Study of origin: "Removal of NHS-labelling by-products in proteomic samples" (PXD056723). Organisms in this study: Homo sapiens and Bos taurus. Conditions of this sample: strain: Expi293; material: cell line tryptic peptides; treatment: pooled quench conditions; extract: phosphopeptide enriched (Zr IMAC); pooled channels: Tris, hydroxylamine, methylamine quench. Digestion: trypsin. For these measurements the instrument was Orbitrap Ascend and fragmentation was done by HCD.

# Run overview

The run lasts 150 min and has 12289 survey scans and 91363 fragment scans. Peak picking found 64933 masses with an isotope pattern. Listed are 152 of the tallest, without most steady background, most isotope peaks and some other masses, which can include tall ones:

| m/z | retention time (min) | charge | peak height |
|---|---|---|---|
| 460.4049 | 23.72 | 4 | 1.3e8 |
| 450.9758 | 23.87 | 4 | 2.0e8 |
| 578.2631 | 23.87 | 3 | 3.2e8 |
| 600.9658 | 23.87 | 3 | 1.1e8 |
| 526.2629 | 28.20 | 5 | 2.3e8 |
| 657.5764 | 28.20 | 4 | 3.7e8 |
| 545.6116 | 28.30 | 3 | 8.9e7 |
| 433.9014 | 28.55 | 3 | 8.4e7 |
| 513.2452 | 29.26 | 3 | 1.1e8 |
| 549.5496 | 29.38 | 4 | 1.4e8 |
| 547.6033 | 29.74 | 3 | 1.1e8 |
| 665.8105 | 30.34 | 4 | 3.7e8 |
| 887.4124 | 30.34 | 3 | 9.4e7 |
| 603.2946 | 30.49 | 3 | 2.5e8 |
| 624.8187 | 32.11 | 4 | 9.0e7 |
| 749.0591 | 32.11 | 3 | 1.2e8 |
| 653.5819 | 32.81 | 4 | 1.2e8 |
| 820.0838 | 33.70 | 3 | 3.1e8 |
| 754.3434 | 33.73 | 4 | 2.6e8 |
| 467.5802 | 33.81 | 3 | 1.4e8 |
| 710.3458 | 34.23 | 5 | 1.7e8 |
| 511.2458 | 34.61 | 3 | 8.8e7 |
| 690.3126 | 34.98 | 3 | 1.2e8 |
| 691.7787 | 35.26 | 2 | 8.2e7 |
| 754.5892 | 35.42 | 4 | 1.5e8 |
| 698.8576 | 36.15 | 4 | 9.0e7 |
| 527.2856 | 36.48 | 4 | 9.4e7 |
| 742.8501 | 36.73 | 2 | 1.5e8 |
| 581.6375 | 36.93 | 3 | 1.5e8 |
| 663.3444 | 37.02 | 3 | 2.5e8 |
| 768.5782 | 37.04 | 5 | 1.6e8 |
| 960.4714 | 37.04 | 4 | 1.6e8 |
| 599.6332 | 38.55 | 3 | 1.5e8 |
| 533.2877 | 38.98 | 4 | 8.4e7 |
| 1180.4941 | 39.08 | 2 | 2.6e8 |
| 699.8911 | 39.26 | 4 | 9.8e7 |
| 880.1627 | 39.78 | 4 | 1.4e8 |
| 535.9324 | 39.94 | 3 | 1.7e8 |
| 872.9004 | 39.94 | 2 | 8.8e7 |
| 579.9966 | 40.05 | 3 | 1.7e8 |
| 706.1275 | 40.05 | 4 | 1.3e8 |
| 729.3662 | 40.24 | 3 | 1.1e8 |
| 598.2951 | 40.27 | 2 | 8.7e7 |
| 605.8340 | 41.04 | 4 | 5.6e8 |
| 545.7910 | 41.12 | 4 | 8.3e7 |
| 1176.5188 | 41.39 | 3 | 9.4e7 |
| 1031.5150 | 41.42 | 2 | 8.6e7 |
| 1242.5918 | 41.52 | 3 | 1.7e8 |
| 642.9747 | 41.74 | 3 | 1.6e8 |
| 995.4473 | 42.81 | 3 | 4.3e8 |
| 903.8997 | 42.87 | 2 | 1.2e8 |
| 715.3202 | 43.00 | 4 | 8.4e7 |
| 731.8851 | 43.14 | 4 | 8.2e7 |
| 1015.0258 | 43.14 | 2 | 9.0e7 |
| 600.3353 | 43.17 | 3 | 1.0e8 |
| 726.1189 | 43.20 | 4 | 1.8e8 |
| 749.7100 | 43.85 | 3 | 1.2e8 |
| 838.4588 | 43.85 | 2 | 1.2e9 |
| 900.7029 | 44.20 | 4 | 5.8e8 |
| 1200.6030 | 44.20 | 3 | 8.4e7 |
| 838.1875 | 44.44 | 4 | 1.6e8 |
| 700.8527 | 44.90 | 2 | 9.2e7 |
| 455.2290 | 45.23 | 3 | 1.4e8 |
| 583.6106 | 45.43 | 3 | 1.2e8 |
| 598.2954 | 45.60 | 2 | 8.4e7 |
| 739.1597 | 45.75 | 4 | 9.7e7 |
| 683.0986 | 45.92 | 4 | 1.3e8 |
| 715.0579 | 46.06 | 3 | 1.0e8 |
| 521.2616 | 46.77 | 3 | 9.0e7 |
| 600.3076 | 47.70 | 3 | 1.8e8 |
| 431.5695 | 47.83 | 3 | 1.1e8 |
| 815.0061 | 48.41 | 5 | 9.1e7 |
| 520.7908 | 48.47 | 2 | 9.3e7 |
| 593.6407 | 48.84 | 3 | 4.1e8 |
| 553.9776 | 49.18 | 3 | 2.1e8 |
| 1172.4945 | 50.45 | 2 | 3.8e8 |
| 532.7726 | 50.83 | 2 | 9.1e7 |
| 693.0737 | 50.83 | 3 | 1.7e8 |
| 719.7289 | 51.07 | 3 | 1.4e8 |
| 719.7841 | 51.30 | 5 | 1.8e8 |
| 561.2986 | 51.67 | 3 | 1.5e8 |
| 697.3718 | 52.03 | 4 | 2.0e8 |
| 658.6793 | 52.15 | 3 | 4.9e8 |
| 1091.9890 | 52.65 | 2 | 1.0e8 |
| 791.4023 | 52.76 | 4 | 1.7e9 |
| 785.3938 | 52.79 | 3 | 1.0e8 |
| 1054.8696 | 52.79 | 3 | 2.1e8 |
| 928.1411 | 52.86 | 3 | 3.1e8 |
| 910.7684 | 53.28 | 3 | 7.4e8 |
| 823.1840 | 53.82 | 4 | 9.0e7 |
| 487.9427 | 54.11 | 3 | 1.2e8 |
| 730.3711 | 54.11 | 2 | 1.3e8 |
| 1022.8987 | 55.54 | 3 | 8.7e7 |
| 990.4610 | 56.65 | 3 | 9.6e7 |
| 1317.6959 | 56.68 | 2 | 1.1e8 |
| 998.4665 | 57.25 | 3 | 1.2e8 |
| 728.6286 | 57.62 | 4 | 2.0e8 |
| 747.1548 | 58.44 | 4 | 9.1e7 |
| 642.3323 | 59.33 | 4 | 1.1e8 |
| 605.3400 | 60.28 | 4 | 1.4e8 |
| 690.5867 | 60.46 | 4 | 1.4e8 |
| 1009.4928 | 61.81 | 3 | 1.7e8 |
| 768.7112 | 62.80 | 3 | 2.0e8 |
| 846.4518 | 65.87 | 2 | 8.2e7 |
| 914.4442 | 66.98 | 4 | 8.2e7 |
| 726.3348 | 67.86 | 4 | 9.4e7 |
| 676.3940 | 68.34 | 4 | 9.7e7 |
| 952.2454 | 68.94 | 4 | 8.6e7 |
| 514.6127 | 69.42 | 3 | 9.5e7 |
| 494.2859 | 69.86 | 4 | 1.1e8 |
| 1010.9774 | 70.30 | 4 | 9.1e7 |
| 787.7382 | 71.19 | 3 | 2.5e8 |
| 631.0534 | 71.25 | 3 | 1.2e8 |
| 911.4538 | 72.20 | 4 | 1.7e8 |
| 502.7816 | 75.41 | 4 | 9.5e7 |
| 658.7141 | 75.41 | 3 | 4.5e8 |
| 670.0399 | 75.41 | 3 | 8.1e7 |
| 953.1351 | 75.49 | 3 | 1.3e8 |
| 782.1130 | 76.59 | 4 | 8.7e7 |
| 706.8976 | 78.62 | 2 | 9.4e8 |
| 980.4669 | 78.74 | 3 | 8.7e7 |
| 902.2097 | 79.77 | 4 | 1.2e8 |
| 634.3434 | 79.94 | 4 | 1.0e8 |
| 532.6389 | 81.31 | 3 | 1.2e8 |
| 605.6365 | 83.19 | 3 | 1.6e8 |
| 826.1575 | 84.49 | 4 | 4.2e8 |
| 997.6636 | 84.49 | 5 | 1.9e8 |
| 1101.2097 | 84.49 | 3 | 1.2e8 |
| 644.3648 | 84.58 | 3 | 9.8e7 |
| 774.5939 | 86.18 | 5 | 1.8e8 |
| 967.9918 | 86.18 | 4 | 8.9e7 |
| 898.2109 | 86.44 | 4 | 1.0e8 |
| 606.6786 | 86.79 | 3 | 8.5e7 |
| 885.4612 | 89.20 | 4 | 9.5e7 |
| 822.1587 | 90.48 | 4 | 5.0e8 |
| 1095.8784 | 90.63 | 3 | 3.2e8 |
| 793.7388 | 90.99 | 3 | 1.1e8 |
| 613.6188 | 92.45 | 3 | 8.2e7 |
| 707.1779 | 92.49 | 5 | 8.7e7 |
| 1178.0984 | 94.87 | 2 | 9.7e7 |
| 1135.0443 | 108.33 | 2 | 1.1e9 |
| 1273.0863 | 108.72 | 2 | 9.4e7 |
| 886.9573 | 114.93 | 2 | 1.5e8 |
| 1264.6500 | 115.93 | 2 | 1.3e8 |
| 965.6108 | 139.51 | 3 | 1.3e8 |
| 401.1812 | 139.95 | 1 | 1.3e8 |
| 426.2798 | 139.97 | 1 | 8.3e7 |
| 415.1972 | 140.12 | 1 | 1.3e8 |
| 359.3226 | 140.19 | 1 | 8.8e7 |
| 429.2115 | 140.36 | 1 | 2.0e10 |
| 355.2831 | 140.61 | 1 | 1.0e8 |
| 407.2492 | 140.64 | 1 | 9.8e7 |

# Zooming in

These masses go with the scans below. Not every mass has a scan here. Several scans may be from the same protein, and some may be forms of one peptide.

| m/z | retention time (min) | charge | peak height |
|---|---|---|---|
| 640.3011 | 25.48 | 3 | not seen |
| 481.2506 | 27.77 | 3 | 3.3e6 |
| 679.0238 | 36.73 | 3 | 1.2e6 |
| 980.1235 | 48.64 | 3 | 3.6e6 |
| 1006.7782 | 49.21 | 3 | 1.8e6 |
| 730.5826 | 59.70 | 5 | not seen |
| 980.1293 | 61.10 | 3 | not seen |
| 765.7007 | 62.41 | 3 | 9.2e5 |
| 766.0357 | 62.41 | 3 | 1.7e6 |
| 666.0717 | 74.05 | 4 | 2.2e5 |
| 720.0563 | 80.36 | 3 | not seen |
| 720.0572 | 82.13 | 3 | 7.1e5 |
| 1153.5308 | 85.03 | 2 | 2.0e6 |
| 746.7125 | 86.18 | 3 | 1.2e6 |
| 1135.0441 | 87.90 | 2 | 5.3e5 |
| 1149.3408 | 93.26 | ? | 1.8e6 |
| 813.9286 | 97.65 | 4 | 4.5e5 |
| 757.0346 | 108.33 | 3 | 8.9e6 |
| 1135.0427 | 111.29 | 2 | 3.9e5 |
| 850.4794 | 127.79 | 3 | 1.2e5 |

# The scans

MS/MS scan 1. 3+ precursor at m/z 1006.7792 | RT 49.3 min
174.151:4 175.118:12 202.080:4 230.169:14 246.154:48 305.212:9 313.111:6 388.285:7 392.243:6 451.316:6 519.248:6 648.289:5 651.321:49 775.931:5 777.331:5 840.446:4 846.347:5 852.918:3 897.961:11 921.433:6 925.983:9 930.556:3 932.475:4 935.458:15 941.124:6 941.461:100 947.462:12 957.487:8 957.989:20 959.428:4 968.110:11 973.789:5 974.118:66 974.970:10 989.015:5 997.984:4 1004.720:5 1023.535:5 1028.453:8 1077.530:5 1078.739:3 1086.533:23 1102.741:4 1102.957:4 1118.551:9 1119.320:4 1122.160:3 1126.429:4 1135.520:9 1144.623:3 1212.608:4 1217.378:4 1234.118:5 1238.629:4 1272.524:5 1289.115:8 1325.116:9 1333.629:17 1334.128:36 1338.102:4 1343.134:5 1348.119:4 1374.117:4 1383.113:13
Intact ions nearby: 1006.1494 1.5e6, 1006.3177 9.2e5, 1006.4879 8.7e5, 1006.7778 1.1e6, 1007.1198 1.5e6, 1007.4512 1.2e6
Top hit: [TMTpro]-SSGDPEQIK[TMTpro]EDS[Phospho]LS[Phospho]EESADAR
How sure: confident
Other possibilities: none
Source protein: Serine/threonine-protein kinase RIO2 (RIOK2, Q9BVS4)
What each peak is: 974.118 -> precursor-H3PO4³⁺; 651.321 -> b4; 246.154 -> y2; 175.118 -> y1; 897.961 -> b11²⁺; 1135.520 -> y17-H3PO4²⁺; 305.212 -> cleaved tag; 1118.551 -> b8; 519.248 -> y5; 392.243 -> b1; 777.331 -> y7; 846.347 -> y8-H3PO4; 775.931 -> b9²⁺; 648.289 -> y6; 989.015 -> b13-H3PO4²⁺; 959.428 -> y9-H3PO4; 1126.429 -> y10-H3PO4; 840.446 -> b10²⁺; 1338.102 -> b19-H3PO4²⁺; 932.475 -> b12-H3PO4²⁺

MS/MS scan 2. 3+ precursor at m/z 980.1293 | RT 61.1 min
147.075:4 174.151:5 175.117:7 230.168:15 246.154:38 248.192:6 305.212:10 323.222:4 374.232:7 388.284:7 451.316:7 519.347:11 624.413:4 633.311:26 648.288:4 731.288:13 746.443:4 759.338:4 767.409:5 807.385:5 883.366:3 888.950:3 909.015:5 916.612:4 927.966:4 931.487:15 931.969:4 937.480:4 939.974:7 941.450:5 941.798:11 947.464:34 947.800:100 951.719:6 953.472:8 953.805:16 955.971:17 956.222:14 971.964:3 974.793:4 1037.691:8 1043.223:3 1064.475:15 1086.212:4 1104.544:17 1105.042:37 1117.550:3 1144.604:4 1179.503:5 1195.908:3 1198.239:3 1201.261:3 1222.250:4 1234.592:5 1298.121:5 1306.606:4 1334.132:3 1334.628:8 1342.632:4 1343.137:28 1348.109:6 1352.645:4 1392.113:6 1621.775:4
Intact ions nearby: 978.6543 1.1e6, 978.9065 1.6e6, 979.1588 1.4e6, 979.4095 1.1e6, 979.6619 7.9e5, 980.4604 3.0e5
Relative to scan 1, this peptide measures about 79.95 Da lighter. Recurring here: that scan's y1, y2 and y6.
Top hit: [TMTpro]-S[Phospho]SGDPEQIK[TMTpro]EDSLSEESADAR
How sure: leaning
Other possibilities: [TMTpro]-SS[Phospho]GDPEQIK[TMTpro]EDSLSEESADAR (doubtful)
Source protein: Serine/threonine-protein kinase RIO2 (RIOK2, Q9BVS4)
What each peak is (top candidate): 947.800 -> precursor-H3PO4³⁺ M+1; 246.154 -> y2; 1105.042 -> y17²⁺ M+1; 947.464 -> precursor-H3PO4³⁺; 633.311 -> b4-H3PO4; 1104.544 -> y17²⁺; 1064.475 -> y10; 731.288 -> b4; 305.212 -> cleaved tag; 175.117 -> y1; 1298.121 -> b19-H3PO4²⁺; 1179.503 -> y11; 648.288 -> y6

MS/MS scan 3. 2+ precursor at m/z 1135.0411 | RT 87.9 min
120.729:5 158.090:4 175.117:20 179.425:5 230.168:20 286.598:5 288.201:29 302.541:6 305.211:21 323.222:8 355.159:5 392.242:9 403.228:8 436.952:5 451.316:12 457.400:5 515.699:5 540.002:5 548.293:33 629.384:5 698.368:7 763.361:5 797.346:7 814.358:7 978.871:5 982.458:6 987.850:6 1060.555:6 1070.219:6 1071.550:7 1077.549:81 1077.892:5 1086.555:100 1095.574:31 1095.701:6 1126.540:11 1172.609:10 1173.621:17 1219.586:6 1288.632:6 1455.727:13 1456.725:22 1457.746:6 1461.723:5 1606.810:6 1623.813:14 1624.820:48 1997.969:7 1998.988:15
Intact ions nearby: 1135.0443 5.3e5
Top hit: [TMTpro]-SSS[Phospho]PAPADIAQTVQEDLR
How sure: leaning
Other possibilities: [TMTpro]-SS[Phospho]SPAPADIAQTVQEDLR (doubtful)
Source protein: Ras GTPase-activating protein-binding protein 1 (G3BP1, Q13283)
What each peak is (top candidate): 548.293 -> b3-H3PO4; 288.201 -> y2; 1456.725 -> y13 M+1; 305.211 -> cleaved tag; 175.117 -> y1; 1623.813 -> y15; 1455.727 -> y13; 1126.540 -> precursor-NH3²⁺; 1172.609 -> y10; 392.242 -> b1; 403.228 -> y3; 814.358 -> b5; 982.458 -> b7; 355.159 -> internal-APAD; 158.090 -> y1-NH3

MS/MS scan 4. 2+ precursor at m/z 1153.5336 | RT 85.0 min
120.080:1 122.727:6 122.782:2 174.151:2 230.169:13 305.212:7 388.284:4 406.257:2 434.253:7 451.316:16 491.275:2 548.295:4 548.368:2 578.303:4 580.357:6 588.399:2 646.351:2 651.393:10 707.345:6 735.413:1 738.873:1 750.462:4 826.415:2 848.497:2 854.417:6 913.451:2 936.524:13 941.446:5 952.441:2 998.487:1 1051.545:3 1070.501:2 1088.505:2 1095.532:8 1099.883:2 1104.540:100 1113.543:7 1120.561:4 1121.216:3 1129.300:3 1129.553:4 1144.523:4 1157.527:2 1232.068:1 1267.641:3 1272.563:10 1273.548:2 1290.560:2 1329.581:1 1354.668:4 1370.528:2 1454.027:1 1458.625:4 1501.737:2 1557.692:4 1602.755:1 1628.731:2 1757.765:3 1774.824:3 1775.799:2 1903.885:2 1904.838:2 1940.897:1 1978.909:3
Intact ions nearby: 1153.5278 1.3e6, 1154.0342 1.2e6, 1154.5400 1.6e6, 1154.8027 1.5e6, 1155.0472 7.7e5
Top hit: [TMTpro]-EGSEFSFS[Phospho]DGEVAEK[TMTpro]
How sure: confident
Other possibilities: none
Source protein: Serine/threonine-protein kinase RIO2 (RIOK2, Q9BVS4)
What each peak is: 1104.540 -> precursor-H3PO4²⁺; 451.316 -> y1; 936.524 -> y6; 651.393 -> y3; 1272.563 -> b9-H3PO4; 434.253 -> b1; 305.212 -> cleaved tag; 707.345 -> b4; 580.357 -> y2; 854.417 -> b5; 941.446 -> b6; 1120.561 -> y8-H3PO4; 750.462 -> y4; 1354.668 -> y10-H3PO4; 1557.692 -> b12-H3PO4; 578.303 -> b3; 1144.523 -> precursor-H2O²⁺; 1458.625 -> b11-H3PO4; 1757.765 -> b14-H3PO4; 1051.545 -> y7; 1774.824 -> y14-H3PO4; 1267.641 -> y9-H3PO4; 1157.527 -> b8-H3PO4; 1501.737 -> y11-H3PO4; 1370.528 -> b9; 1070.501 -> b7-H2O; 1628.731 -> b13-H3PO4; 406.257 -> a1; 491.275 -> b2; 1088.505 -> b7; 913.451 -> a6; 826.415 -> a5; 120.080 -> immonium F; 1329.581 -> b10-H3PO4

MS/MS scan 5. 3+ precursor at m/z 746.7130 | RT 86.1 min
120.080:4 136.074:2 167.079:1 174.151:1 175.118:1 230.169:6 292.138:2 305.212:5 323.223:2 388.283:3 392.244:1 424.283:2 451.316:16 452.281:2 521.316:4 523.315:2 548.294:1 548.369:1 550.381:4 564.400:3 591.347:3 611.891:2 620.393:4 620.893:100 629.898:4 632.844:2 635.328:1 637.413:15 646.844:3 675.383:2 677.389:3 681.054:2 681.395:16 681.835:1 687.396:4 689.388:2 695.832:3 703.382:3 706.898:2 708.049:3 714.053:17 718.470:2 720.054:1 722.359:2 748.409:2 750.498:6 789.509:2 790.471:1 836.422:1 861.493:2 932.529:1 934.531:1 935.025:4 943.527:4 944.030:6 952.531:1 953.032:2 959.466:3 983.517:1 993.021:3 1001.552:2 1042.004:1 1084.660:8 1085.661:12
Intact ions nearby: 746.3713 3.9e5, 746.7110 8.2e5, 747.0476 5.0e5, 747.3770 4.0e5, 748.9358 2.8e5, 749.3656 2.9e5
Top hit: [TMTpro]-SSS[Phospho]SLLAS[Phospho]PGHISVK[TMTpro]
How sure: tentative
Other possibilities: [TMTpro]-SS[Phospho]SSLLAS[Phospho]PGHISVK[TMTpro] (doubtful); [TMTpro]-SSSS[Phospho]LLAS[Phospho]PGHISVK[TMTpro] (doubtful)
Source protein: Isoform 2 of Extended synaptotagmin-2 (ESYT2, A0FGR8-2) (or a close relative)
What each peak is (top candidate): 714.053 -> precursor-H3PO4³⁺; 451.316 -> y1; 637.413 -> y3; 750.498 -> y4; 305.212 -> cleaved tag; 521.316 -> y7²⁺; 620.393 -> y3-NH3; 550.381 -> y2; 591.347 -> y9-H3PO4²⁺; 695.832 -> b11-H3PO4²⁺; 959.466 -> b6; 748.409 -> b5-H3PO4; 292.138 -> internal-PGH; 861.493 -> b6-H3PO4; 392.244 -> b1; 548.294 -> b3-H3PO4; 635.328 -> b4-H3PO4; 932.529 -> b7-H3PO4

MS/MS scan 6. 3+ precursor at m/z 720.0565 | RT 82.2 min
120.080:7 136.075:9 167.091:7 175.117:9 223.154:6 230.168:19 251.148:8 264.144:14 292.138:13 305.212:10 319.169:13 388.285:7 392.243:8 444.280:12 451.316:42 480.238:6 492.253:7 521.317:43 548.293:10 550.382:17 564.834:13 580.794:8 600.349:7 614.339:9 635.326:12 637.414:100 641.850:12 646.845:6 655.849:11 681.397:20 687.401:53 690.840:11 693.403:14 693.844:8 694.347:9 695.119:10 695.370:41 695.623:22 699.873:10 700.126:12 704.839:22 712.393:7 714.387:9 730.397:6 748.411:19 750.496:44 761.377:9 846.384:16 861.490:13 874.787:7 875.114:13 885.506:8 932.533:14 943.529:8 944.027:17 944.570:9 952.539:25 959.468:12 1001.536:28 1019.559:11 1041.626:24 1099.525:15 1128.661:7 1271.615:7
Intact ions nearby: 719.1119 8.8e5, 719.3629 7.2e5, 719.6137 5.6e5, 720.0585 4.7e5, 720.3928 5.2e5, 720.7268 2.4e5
Top hit: [TMTpro]-SSS[Phospho]SLLASPGHISVK[TMTpro]
How sure: tentative
Other possibilities: [TMTpro]-SS[Phospho]SSLLASPGHISVK[TMTpro] (doubtful); [TMTpro]-SSSS[Phospho]LLASPGHISVK[TMTpro] (doubtful)
Source protein: Isoform 2 of Extended synaptotagmin-2 (ESYT2, A0FGR8-2) (or a close relative)
What each peak is (top candidate): 637.414 -> y3; 687.401 -> precursor-H3PO4³⁺; 750.496 -> y4; 521.317 -> y7²⁺; 451.316 -> y1; 1041.626 -> y7; 704.839 -> b11²⁺; 748.411 -> b5-H3PO4; 550.382 -> y2; 846.384 -> b5; 1099.525 -> b8-H2O; 932.533 -> b7-H3PO4; 564.834 -> y8²⁺; 292.138 -> internal-PGH; 861.490 -> b6-H3PO4; 444.280 -> y5²⁺; 635.326 -> b4-H3PO4; 959.468 -> b6; 655.849 -> b11-H3PO4²⁺; 1019.559 -> b8-H3PO4; 305.212 -> cleaved tag; 548.293 -> b3-H3PO4; 714.387 -> precursor-NH3³⁺; 761.377 -> b12²⁺; 944.570 -> y6; 392.243 -> b1; 251.148 -> internal-HI; 1128.661 -> y8; 712.393 -> b12-H3PO4²⁺; 492.253 -> internal-PGHIS; 600.349 -> y9²⁺; 1271.615 -> b10; 223.154 -> internal-HI-CO

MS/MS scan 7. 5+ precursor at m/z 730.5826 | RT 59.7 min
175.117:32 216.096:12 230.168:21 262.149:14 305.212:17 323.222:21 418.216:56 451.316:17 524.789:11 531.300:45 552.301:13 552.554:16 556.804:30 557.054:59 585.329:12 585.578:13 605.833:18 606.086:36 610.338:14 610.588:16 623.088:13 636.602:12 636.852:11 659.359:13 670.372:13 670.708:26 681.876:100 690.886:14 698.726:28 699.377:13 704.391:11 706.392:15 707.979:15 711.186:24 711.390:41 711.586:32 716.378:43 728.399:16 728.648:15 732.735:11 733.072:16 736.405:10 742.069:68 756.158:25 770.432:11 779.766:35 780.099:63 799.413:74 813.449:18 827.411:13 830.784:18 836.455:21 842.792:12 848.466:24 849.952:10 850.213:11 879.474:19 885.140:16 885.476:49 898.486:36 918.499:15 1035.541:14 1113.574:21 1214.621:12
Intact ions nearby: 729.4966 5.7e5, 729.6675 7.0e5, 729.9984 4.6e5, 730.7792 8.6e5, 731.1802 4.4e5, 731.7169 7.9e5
Top hit: none found

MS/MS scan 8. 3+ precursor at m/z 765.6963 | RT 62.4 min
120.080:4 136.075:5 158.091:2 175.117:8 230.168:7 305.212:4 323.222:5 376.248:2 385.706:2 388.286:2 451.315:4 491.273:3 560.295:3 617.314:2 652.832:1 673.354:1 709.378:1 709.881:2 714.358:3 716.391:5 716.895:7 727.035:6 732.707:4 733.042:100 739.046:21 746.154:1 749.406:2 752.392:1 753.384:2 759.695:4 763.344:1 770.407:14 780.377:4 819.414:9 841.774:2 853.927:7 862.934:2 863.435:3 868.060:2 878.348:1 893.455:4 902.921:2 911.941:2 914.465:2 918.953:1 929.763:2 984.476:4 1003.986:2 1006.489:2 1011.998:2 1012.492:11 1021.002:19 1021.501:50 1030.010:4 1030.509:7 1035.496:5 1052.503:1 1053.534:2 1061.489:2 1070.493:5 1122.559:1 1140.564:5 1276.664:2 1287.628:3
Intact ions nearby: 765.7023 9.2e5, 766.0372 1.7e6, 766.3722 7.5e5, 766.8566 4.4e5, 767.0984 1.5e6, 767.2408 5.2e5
Top hit: [TMTpro]-ADS[Phospho]GYLFSGSRPPSQVSR
How sure: confident
Other possibilities: none
Source protein: Transmembrane protein 201 (TMEM201, Q5SNT2)
What each peak is: 733.042 -> precursor-H3PO4³⁺; 770.407 -> y7; 819.414 -> y15²⁺; 175.117 -> y1; 853.927 -> y16-H3PO4²⁺; 136.075 -> immonium Y; 1140.564 -> y11-NH3; 780.377 -> b5-H3PO4; 759.695 -> precursor-H2O³⁺; 305.212 -> cleaved tag; 120.080 -> immonium F; 893.455 -> b6-H3PO4; 491.273 -> b2; 1287.628 -> y12-NH3; 714.358 -> b11-H3PO4²⁺; 560.295 -> b3-H3PO4; 617.314 -> b4-H3PO4; 902.921 -> y16²⁺; 1011.998 -> b17-H3PO4²⁺; 1053.534 -> y10-NH3; 376.248 -> b1; 158.091 -> y1-NH3; 709.881 -> y13²⁺ M+1; 753.384 -> y7-NH3; 385.706 -> y7²⁺; 709.378 -> y13²⁺; 673.354 -> y6; 763.344 -> b11²⁺; 652.832 -> y12²⁺; 878.348 -> b5; 752.392 -> y7-H2O; 918.953 -> b15-H3PO4²⁺

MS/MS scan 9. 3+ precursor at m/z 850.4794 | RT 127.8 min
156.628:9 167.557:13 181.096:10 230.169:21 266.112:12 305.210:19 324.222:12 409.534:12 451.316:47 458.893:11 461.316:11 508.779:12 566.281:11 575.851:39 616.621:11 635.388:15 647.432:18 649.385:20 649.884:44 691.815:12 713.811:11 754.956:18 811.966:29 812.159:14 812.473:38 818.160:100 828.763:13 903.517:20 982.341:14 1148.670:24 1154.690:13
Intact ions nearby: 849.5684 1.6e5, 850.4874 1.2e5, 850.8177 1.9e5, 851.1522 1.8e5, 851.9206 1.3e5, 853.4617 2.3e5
Top hit: [TMTpro]-K[TMTpro]LANDFPLDLS[Phospho]PVK[TMTpro]
How sure: fairly confident
Other possibilities: none
Source protein: Zinc finger protein 462 (ZNF462, Q96JM2)
What each peak is: 451.316 -> y1; 575.851 -> b5²⁺; 812.473 -> b9²⁺ M+1; 811.966 -> b9²⁺; 649.385 -> b6²⁺; 305.210 -> cleaved tag; 647.432 -> y3; 1154.690 -> y8-H3PO4; 324.222 -> y3²⁺; 461.316 -> b3²⁺

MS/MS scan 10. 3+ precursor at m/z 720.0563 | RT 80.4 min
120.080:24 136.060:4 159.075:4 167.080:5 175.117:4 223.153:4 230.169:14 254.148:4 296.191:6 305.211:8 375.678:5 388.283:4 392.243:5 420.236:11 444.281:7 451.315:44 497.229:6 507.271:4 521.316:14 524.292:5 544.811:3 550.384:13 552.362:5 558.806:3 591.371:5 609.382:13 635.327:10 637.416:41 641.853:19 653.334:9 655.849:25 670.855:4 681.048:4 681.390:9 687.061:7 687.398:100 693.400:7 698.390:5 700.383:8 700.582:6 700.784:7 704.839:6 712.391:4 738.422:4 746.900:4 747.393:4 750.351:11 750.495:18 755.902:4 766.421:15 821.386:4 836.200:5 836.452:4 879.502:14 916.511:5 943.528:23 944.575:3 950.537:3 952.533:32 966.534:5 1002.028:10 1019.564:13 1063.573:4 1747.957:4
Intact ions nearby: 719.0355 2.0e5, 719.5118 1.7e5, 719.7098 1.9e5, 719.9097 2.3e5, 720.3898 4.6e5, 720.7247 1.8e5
Top hit: [TMTpro]-SSSSLLAS[Phospho]PGHISVK[TMTpro]
How sure: confident
Other possibilities: none
Source protein: Isoform 2 of Extended synaptotagmin-2 (ESYT2, A0FGR8-2) (or a close relative)
What each peak is: 687.398 -> precursor-H3PO4³⁺; 451.315 -> y1; 637.416 -> y3; 655.849 -> b11-H3PO4²⁺; 750.495 -> y4; 766.421 -> b5; 879.502 -> b6; 521.316 -> y7²⁺; 550.384 -> y2; 1019.564 -> b8-H3PO4; 635.327 -> b4-H2O; 653.334 -> b4; 305.211 -> cleaved tag; 444.281 -> y5²⁺; 704.839 -> b11²⁺; 392.243 -> b1; 738.422 -> a5; 755.902 -> b13-H3PO4²⁺; 712.391 -> b12-H3PO4²⁺; 950.537 -> b7; 944.575 -> y6

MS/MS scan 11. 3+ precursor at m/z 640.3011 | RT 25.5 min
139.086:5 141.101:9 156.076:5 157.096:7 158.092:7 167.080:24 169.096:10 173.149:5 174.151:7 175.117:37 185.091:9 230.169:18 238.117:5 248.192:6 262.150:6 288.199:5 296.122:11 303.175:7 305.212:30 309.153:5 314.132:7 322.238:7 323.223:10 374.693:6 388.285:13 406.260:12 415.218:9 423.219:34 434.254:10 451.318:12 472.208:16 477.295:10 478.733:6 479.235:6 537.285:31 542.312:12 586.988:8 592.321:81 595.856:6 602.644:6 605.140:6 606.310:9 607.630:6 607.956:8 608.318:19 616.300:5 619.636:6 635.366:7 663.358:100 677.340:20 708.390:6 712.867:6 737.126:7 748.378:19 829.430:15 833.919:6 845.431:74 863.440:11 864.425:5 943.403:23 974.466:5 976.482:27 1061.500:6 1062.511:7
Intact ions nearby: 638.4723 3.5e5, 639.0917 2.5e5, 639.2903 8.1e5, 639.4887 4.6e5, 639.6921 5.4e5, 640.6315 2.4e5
Top hit: [TMTpro]-TADAPSEPAAS[Phospho]PHQR
How sure: confident
Other possibilities: none
Source protein: Protein FAM171A1 (FAM171A1, Q5VUB5)
What each peak is: 663.358 -> b4; 592.321 -> b3; 845.431 -> y8-H3PO4; 175.117 -> y1; 423.219 -> y8-H3PO4²⁺; 537.285 -> y4; 305.212 -> cleaved tag; 976.482 -> b7; 167.080 -> internal-PS-H2O; 943.403 -> y8; 677.340 -> y6-H3PO4; 748.378 -> y7-H3PO4; 472.208 -> y8²⁺; 829.430 -> b6-H2O; 406.260 -> b1; 296.122 -> internal-PSE-H2O; 169.096 -> internal-AP; 477.295 -> b2; 185.091 -> internal-PS; 141.101 -> internal-AP-CO; 606.310 -> y5-H3PO4; 635.366 -> a4; 158.092 -> y1-NH3; 314.132 -> internal-PSE; 303.175 -> y2; 1062.511 -> y10-H3PO4 M+1; 157.096 -> internal-PS-CO; 374.693 -> y7-H3PO4²⁺; 1061.500 -> y10-H3PO4; 974.466 -> y9-H3PO4

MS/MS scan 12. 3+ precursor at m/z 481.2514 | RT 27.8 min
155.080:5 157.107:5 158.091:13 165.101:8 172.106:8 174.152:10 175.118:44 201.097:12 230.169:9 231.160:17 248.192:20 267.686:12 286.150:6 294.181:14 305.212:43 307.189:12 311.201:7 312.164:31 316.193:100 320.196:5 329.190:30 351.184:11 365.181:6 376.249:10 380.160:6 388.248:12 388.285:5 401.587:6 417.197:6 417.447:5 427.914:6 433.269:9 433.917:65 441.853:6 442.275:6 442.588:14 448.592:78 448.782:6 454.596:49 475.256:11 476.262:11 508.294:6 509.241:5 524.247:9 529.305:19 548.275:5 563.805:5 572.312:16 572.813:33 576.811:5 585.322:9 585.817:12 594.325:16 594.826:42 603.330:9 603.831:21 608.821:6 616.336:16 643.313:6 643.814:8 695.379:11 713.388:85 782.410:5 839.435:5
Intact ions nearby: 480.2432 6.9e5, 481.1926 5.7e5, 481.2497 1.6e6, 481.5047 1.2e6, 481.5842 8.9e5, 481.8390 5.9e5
Top hit: [TMTpro]-RTS[Phospho]PSSLPGR
How sure: fairly confident
Other possibilities: none
Source protein: Transmembrane protein 201 (TMEM201, Q5SNT2)
What each peak is: 316.193 -> b3-H3PO4²⁺; 713.388 -> y7; 448.592 -> precursor-H3PO4³⁺; 175.118 -> y1; 305.212 -> cleaved tag; 312.164 -> y3-NH3; 329.190 -> y3; 529.305 -> y5; 231.160 -> b1²⁺; 616.336 -> y6; 158.091 -> y1-NH3; 695.379 -> y7-H2O; 165.101 -> y3²⁺; 442.275 -> y4; 365.181 -> b3²⁺; 508.294 -> b7-H3PO4²⁺; 782.410 -> y8-H3PO4; 157.107 -> y1-H2O; 155.080 -> internal-PG; 548.275 -> b7-H2O²⁺

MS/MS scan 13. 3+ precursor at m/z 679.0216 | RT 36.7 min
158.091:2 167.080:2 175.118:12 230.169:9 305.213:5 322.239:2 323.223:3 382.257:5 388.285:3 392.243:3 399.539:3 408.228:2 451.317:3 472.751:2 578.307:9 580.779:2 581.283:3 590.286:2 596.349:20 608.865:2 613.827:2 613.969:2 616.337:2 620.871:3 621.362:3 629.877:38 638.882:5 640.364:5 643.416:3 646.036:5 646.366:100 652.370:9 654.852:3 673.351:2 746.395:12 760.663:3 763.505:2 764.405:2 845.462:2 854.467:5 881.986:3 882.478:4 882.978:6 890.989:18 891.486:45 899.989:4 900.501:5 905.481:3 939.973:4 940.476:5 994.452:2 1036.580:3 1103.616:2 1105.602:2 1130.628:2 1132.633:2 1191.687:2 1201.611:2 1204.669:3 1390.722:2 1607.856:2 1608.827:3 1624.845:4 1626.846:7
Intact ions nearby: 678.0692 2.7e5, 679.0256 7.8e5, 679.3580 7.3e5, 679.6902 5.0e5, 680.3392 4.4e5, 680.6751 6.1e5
Top hit: [TMTpro]-SADVS[Phospho]PTTEGVK[TMTpro]R
How sure: fairly confident
Other possibilities: none
Source protein: Tripartite motif-containing protein 2 (TRIM2, Q9C040)
What each peak is: 646.366 -> precursor-H3PO4³⁺; 596.349 -> y8²⁺; 175.118 -> y1; 746.395 -> b5-H3PO4; 578.307 -> b3; 305.213 -> cleaved tag; 382.257 -> y4²⁺; 881.986 -> b12-H3PO4²⁺; 392.243 -> b1; 673.351 -> precursor-NH3³⁺; 158.091 -> y1-NH3; 1191.687 -> y8; 763.505 -> y4

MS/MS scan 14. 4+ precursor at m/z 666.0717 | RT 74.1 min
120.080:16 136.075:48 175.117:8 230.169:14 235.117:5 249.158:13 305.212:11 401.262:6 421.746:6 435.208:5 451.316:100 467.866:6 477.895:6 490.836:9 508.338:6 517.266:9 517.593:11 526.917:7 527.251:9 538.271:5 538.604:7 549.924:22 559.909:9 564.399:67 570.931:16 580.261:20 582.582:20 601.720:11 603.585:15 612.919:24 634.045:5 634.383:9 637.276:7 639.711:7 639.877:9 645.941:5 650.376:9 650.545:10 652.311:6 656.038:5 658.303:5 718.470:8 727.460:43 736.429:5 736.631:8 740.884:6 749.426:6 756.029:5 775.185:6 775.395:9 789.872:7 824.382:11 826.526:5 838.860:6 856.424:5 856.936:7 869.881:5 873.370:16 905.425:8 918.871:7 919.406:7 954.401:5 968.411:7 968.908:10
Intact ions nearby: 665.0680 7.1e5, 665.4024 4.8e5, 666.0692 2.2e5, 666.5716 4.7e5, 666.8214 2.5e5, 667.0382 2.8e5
Top hit: unidentified

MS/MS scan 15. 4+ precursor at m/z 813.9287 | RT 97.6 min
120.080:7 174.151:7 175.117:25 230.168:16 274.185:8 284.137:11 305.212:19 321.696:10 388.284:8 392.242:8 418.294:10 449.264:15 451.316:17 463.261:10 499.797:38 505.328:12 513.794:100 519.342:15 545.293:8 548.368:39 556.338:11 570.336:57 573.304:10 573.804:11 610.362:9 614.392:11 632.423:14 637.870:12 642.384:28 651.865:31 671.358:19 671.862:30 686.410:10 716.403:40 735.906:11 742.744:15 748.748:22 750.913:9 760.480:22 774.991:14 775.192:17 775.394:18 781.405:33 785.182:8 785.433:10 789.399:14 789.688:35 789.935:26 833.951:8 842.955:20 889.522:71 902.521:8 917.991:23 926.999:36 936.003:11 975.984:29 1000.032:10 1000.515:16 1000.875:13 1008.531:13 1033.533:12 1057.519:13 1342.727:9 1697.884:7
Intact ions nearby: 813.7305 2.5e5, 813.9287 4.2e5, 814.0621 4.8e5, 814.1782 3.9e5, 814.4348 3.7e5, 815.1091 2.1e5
Top hit: [TMTpro]-LTIQEHLYPAPSS[Phospho]PEK[TMTpro]EQLLDR
How sure: confident
Other possibilities: none
Source protein: Protein FAM171A1 (FAM171A1, Q5VUB5)
What each peak is: 513.794 -> b6²⁺; 889.522 -> b5; 570.336 -> b7²⁺; 716.403 -> y9²⁺; 926.999 -> y14-H3PO4²⁺; 651.865 -> b8²⁺; 975.984 -> y14²⁺; 175.117 -> y1; 760.480 -> b4; 842.955 -> y12-H3PO4²⁺; 305.212 -> cleaved tag; 519.342 -> b2; 632.423 -> b3; 1057.519 -> y15²⁺; 1008.531 -> y15-H3PO4²⁺; 735.906 -> b10²⁺; 418.294 -> b1; 750.913 -> y10-H3PO4²⁺

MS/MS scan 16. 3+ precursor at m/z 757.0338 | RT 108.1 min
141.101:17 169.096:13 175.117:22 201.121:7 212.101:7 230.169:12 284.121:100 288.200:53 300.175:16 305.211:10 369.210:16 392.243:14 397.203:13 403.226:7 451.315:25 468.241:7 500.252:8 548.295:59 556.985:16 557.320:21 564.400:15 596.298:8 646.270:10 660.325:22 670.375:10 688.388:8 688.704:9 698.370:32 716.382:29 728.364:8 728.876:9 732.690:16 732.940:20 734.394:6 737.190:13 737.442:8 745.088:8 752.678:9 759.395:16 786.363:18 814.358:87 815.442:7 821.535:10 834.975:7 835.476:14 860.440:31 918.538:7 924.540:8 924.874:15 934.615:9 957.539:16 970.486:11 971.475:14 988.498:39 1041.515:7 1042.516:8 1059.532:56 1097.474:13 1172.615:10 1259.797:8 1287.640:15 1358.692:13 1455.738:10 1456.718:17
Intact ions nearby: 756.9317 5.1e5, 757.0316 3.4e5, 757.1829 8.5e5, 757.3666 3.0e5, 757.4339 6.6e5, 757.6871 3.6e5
Top hit: [TMTpro]-SSS[Phospho]PAPADIAQTVQEDLR
How sure: leaning
Other possibilities: [TMTpro]-SS[Phospho]SPAPADIAQTVQEDLR (doubtful)
Source protein: Ras GTPase-activating protein-binding protein 1 (G3BP1, Q13283)
What each peak is (top candidate): 284.121 -> internal-PAD; 814.358 -> b5; 548.295 -> b3-H3PO4; 1059.532 -> y9; 288.200 -> y2; 988.498 -> y8; 860.440 -> y7; 716.382 -> b5-H3PO4; 660.325 -> y5; 175.117 -> y1; 786.363 -> a5; 141.101 -> internal-PA-CO; 759.395 -> y6; 1287.640 -> y11; 971.475 -> y8-NH3; 392.243 -> b1; 1097.474 -> b8; 169.096 -> internal-PA; 397.203 -> internal-PADI; 970.486 -> y8-H2O; 305.211 -> cleaved tag; 1172.615 -> y10; 646.270 -> b3; 1455.738 -> y13; 596.298 -> internal-PADIAQ; 728.364 -> y13²⁺; 1042.516 -> y9-H2O M+1; 468.241 -> internal-PADIA; 1041.515 -> y9-H2O; 403.226 -> y3; 201.121 -> internal-TV

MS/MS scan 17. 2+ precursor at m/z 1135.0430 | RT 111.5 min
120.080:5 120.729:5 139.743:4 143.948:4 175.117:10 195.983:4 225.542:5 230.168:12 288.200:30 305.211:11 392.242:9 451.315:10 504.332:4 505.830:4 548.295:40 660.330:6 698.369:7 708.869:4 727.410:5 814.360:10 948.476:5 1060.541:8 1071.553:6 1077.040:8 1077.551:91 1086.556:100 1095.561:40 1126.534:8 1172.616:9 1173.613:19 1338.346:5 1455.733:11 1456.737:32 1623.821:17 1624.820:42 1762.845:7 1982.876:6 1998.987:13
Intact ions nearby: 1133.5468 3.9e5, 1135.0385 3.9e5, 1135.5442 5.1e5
Top hit: [TMTpro]-SSS[Phospho]PAPADIAQTVQEDLR
How sure: leaning
Other possibilities: [TMTpro]-SS[Phospho]SPAPADIAQTVQEDLR (doubtful)
Source protein: Ras GTPase-activating protein-binding protein 1 (G3BP1, Q13283)
What each peak is (top candidate): 548.295 -> b3-H3PO4; 288.200 -> y2; 1623.821 -> y15; 1455.733 -> y13; 305.211 -> cleaved tag; 175.117 -> y1; 814.360 -> b5; 392.242 -> b1; 1172.616 -> y10; 1126.534 -> precursor-NH3²⁺; 660.330 -> y5

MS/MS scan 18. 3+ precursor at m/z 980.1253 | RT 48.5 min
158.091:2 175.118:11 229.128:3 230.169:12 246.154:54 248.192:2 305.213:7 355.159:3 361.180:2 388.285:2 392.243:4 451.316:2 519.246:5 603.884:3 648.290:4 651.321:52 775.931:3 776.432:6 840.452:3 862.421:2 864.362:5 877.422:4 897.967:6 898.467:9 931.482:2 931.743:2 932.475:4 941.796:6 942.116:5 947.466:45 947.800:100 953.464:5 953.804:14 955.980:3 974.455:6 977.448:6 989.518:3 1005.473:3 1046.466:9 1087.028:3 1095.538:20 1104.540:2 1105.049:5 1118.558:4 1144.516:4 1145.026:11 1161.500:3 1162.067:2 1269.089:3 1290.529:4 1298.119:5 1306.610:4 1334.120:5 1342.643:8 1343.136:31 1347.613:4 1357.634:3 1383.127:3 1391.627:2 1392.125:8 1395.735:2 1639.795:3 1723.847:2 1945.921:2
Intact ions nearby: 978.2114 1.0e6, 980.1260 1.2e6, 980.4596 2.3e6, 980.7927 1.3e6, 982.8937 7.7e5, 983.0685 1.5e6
Compared with scan 1, this peptide measures about 79.96 Da lighter. The peaks in common include that scan's b8, b9²⁺, b10²⁺, b11²⁺, y1, y2, y5 and y6.
Top hit: [TMTpro]-SSGDPEQIK[TMTpro]EDS[Phospho]LSEESADAR
How sure: confident
Other possibilities: none
Source protein: Serine/threonine-protein kinase RIO2 (RIOK2, Q9BVS4)
What each peak is: 947.800 -> precursor-H3PO4³⁺ M+1; 246.154 -> y2; 651.321 -> b4; 947.466 -> precursor-H3PO4³⁺; 1095.538 -> y17-H3PO4²⁺; 175.118 -> y1; 1046.466 -> y10-H3PO4; 898.467 -> b11²⁺ M+1; 305.213 -> cleaved tag; 977.448 -> y9; 897.967 -> b11²⁺; 776.432 -> b9²⁺ M+1; 974.455 -> precursor-NH3³⁺; 519.246 -> y5; 864.362 -> y8; 1298.119 -> b19-H3PO4²⁺; 932.475 -> b12-H3PO4²⁺; 877.422 -> b6; 648.290 -> y6; 1118.558 -> b8; 1290.529 -> y12-H3PO4; 1144.516 -> y17²⁺; 392.243 -> b1; 1161.500 -> y11-H3PO4; 1005.473 -> b7; 775.931 -> b9²⁺; 840.452 -> b10²⁺; 355.159 -> internal-PEQ; 229.128 -> y2-NH3; 361.180 -> y3; 158.091 -> y1-NH3

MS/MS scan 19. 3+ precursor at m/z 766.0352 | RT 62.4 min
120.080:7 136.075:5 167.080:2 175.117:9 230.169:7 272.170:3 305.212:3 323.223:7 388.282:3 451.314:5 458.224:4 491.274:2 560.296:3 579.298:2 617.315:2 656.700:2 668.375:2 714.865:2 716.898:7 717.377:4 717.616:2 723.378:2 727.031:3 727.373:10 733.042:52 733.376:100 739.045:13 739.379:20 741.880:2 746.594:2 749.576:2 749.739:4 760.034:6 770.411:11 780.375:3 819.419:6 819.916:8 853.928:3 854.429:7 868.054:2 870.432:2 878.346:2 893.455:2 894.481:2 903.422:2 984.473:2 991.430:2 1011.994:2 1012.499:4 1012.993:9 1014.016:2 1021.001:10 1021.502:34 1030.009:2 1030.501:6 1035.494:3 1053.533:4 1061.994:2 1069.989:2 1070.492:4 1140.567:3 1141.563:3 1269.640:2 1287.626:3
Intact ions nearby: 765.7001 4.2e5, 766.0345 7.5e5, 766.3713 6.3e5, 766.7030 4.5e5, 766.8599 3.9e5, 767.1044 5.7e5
Top hit: [TMTpro]-ADS[Phospho]GYLFSGSRPPSQVSR isolated at M+1
How sure: fairly confident
Other possibilities: none
Source protein: Transmembrane protein 201 (TMEM201, Q5SNT2)
What each peak is: 733.376 -> precursor-H3PO4³⁺ M+1; 733.042 -> precursor-H3PO4³⁺; 770.411 -> y7; 175.117 -> y1; 1012.993 -> b17-H3PO4²⁺ M+2; 819.916 -> y15²⁺ M+1; 120.080 -> immonium F; 854.429 -> y16-H3PO4²⁺ M+1; 760.034 -> precursor-NH3³⁺; 819.419 -> y15²⁺; 136.075 -> immonium Y; 1012.499 -> b17-H3PO4²⁺ M+1; 1053.533 -> y10-NH3; 853.928 -> y16-H3PO4²⁺; 305.212 -> cleaved tag; 780.375 -> b5-H3PO4; 1141.563 -> y11-NH3 M+1; 1140.567 -> y11-NH3; 1287.626 -> y12-NH3; 560.296 -> b3-H3PO4; 893.455 -> b6-H3PO4; 617.315 -> b4-H3PO4; 1011.994 -> b17-H3PO4²⁺; 491.274 -> b2; 579.298 -> y11²⁺; 991.430 -> b6; 878.346 -> b5

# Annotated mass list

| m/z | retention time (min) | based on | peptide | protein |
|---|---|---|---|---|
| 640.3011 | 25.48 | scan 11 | [TMTpro]-TADAPSEPAAS[Phospho]PHQR | FAM171A1 |
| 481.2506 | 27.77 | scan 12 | [TMTpro]-RTS[Phospho]PSSLPGR | TMEM201 |
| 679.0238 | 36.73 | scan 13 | [TMTpro]-SADVS[Phospho]PTTEGVK[TMTpro]R | TRIM2 |
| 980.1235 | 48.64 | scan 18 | [TMTpro]-SSGDPEQIK[TMTpro]EDS[Phospho]LSEESADAR | RIOK2 |
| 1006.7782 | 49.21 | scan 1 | [TMTpro]-SSGDPEQIK[TMTpro]EDS[Phospho]LS[Phospho]EESADAR | RIOK2 |
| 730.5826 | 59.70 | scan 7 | unlabelled | - |
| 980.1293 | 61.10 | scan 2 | [TMTpro]-S[Phospho]SGDPEQIK[TMTpro]EDSLSEESADAR (site uncertain) | RIOK2 |
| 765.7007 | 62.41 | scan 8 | [TMTpro]-ADS[Phospho]GYLFSGSRPPSQVSR | TMEM201 |
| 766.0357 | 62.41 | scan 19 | [TMTpro]-ADS[Phospho]GYLFSGSRPPSQVSR isolated at M+1 | TMEM201 |
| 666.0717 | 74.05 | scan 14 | unlabelled | - |
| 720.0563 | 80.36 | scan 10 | [TMTpro]-SSSSLLAS[Phospho]PGHISVK[TMTpro] | ESYT2 (or a close relative) |
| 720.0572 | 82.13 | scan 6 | [TMTpro]-SSS[Phospho]SLLASPGHISVK[TMTpro] (site uncertain) | ESYT2 (or a close relative) |
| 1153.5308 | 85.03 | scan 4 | [TMTpro]-EGSEFSFS[Phospho]DGEVAEK[TMTpro] | RIOK2 |
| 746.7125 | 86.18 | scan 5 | [TMTpro]-SSS[Phospho]SLLAS[Phospho]PGHISVK[TMTpro] (site uncertain) | ESYT2 (or a close relative) |
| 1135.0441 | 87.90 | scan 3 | [TMTpro]-SSS[Phospho]PAPADIAQTVQEDLR (site uncertain) | G3BP1 |
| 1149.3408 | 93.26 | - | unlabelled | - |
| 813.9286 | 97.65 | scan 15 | [TMTpro]-LTIQEHLYPAPSS[Phospho]PEK[TMTpro]EQLLDR | FAM171A1 |
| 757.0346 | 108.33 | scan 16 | [TMTpro]-SSS[Phospho]PAPADIAQTVQEDLR (site uncertain) | G3BP1 |
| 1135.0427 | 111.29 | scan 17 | [TMTpro]-SSS[Phospho]PAPADIAQTVQEDLR (site uncertain) | G3BP1 |
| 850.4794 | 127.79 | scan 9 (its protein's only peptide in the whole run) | [TMTpro]-K[TMTpro]LANDFPLDLS[Phospho]PVK[TMTpro] | ZNF462 (rests on one peptide) |

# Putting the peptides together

- Scans 1, 2, 4 and 18: 2 peptides of Serine/threonine-protein kinase RIO2 (RIOK2, Q9BVS4). These scans cover residues 330-344 and 369-389 of its 552 residues.
- Scans 8, 12 and 19: 2 peptides of Transmembrane protein 201 (TMEM201, Q5SNT2). These scans cover residues 439-448 and 464-481 of its 666 residues.
- Scans 11 and 15: 2 peptides of Protein FAM171A1 (FAM171A1, Q5VUB5). These scans cover residues 513-534 and 839-853 of its 890 residues.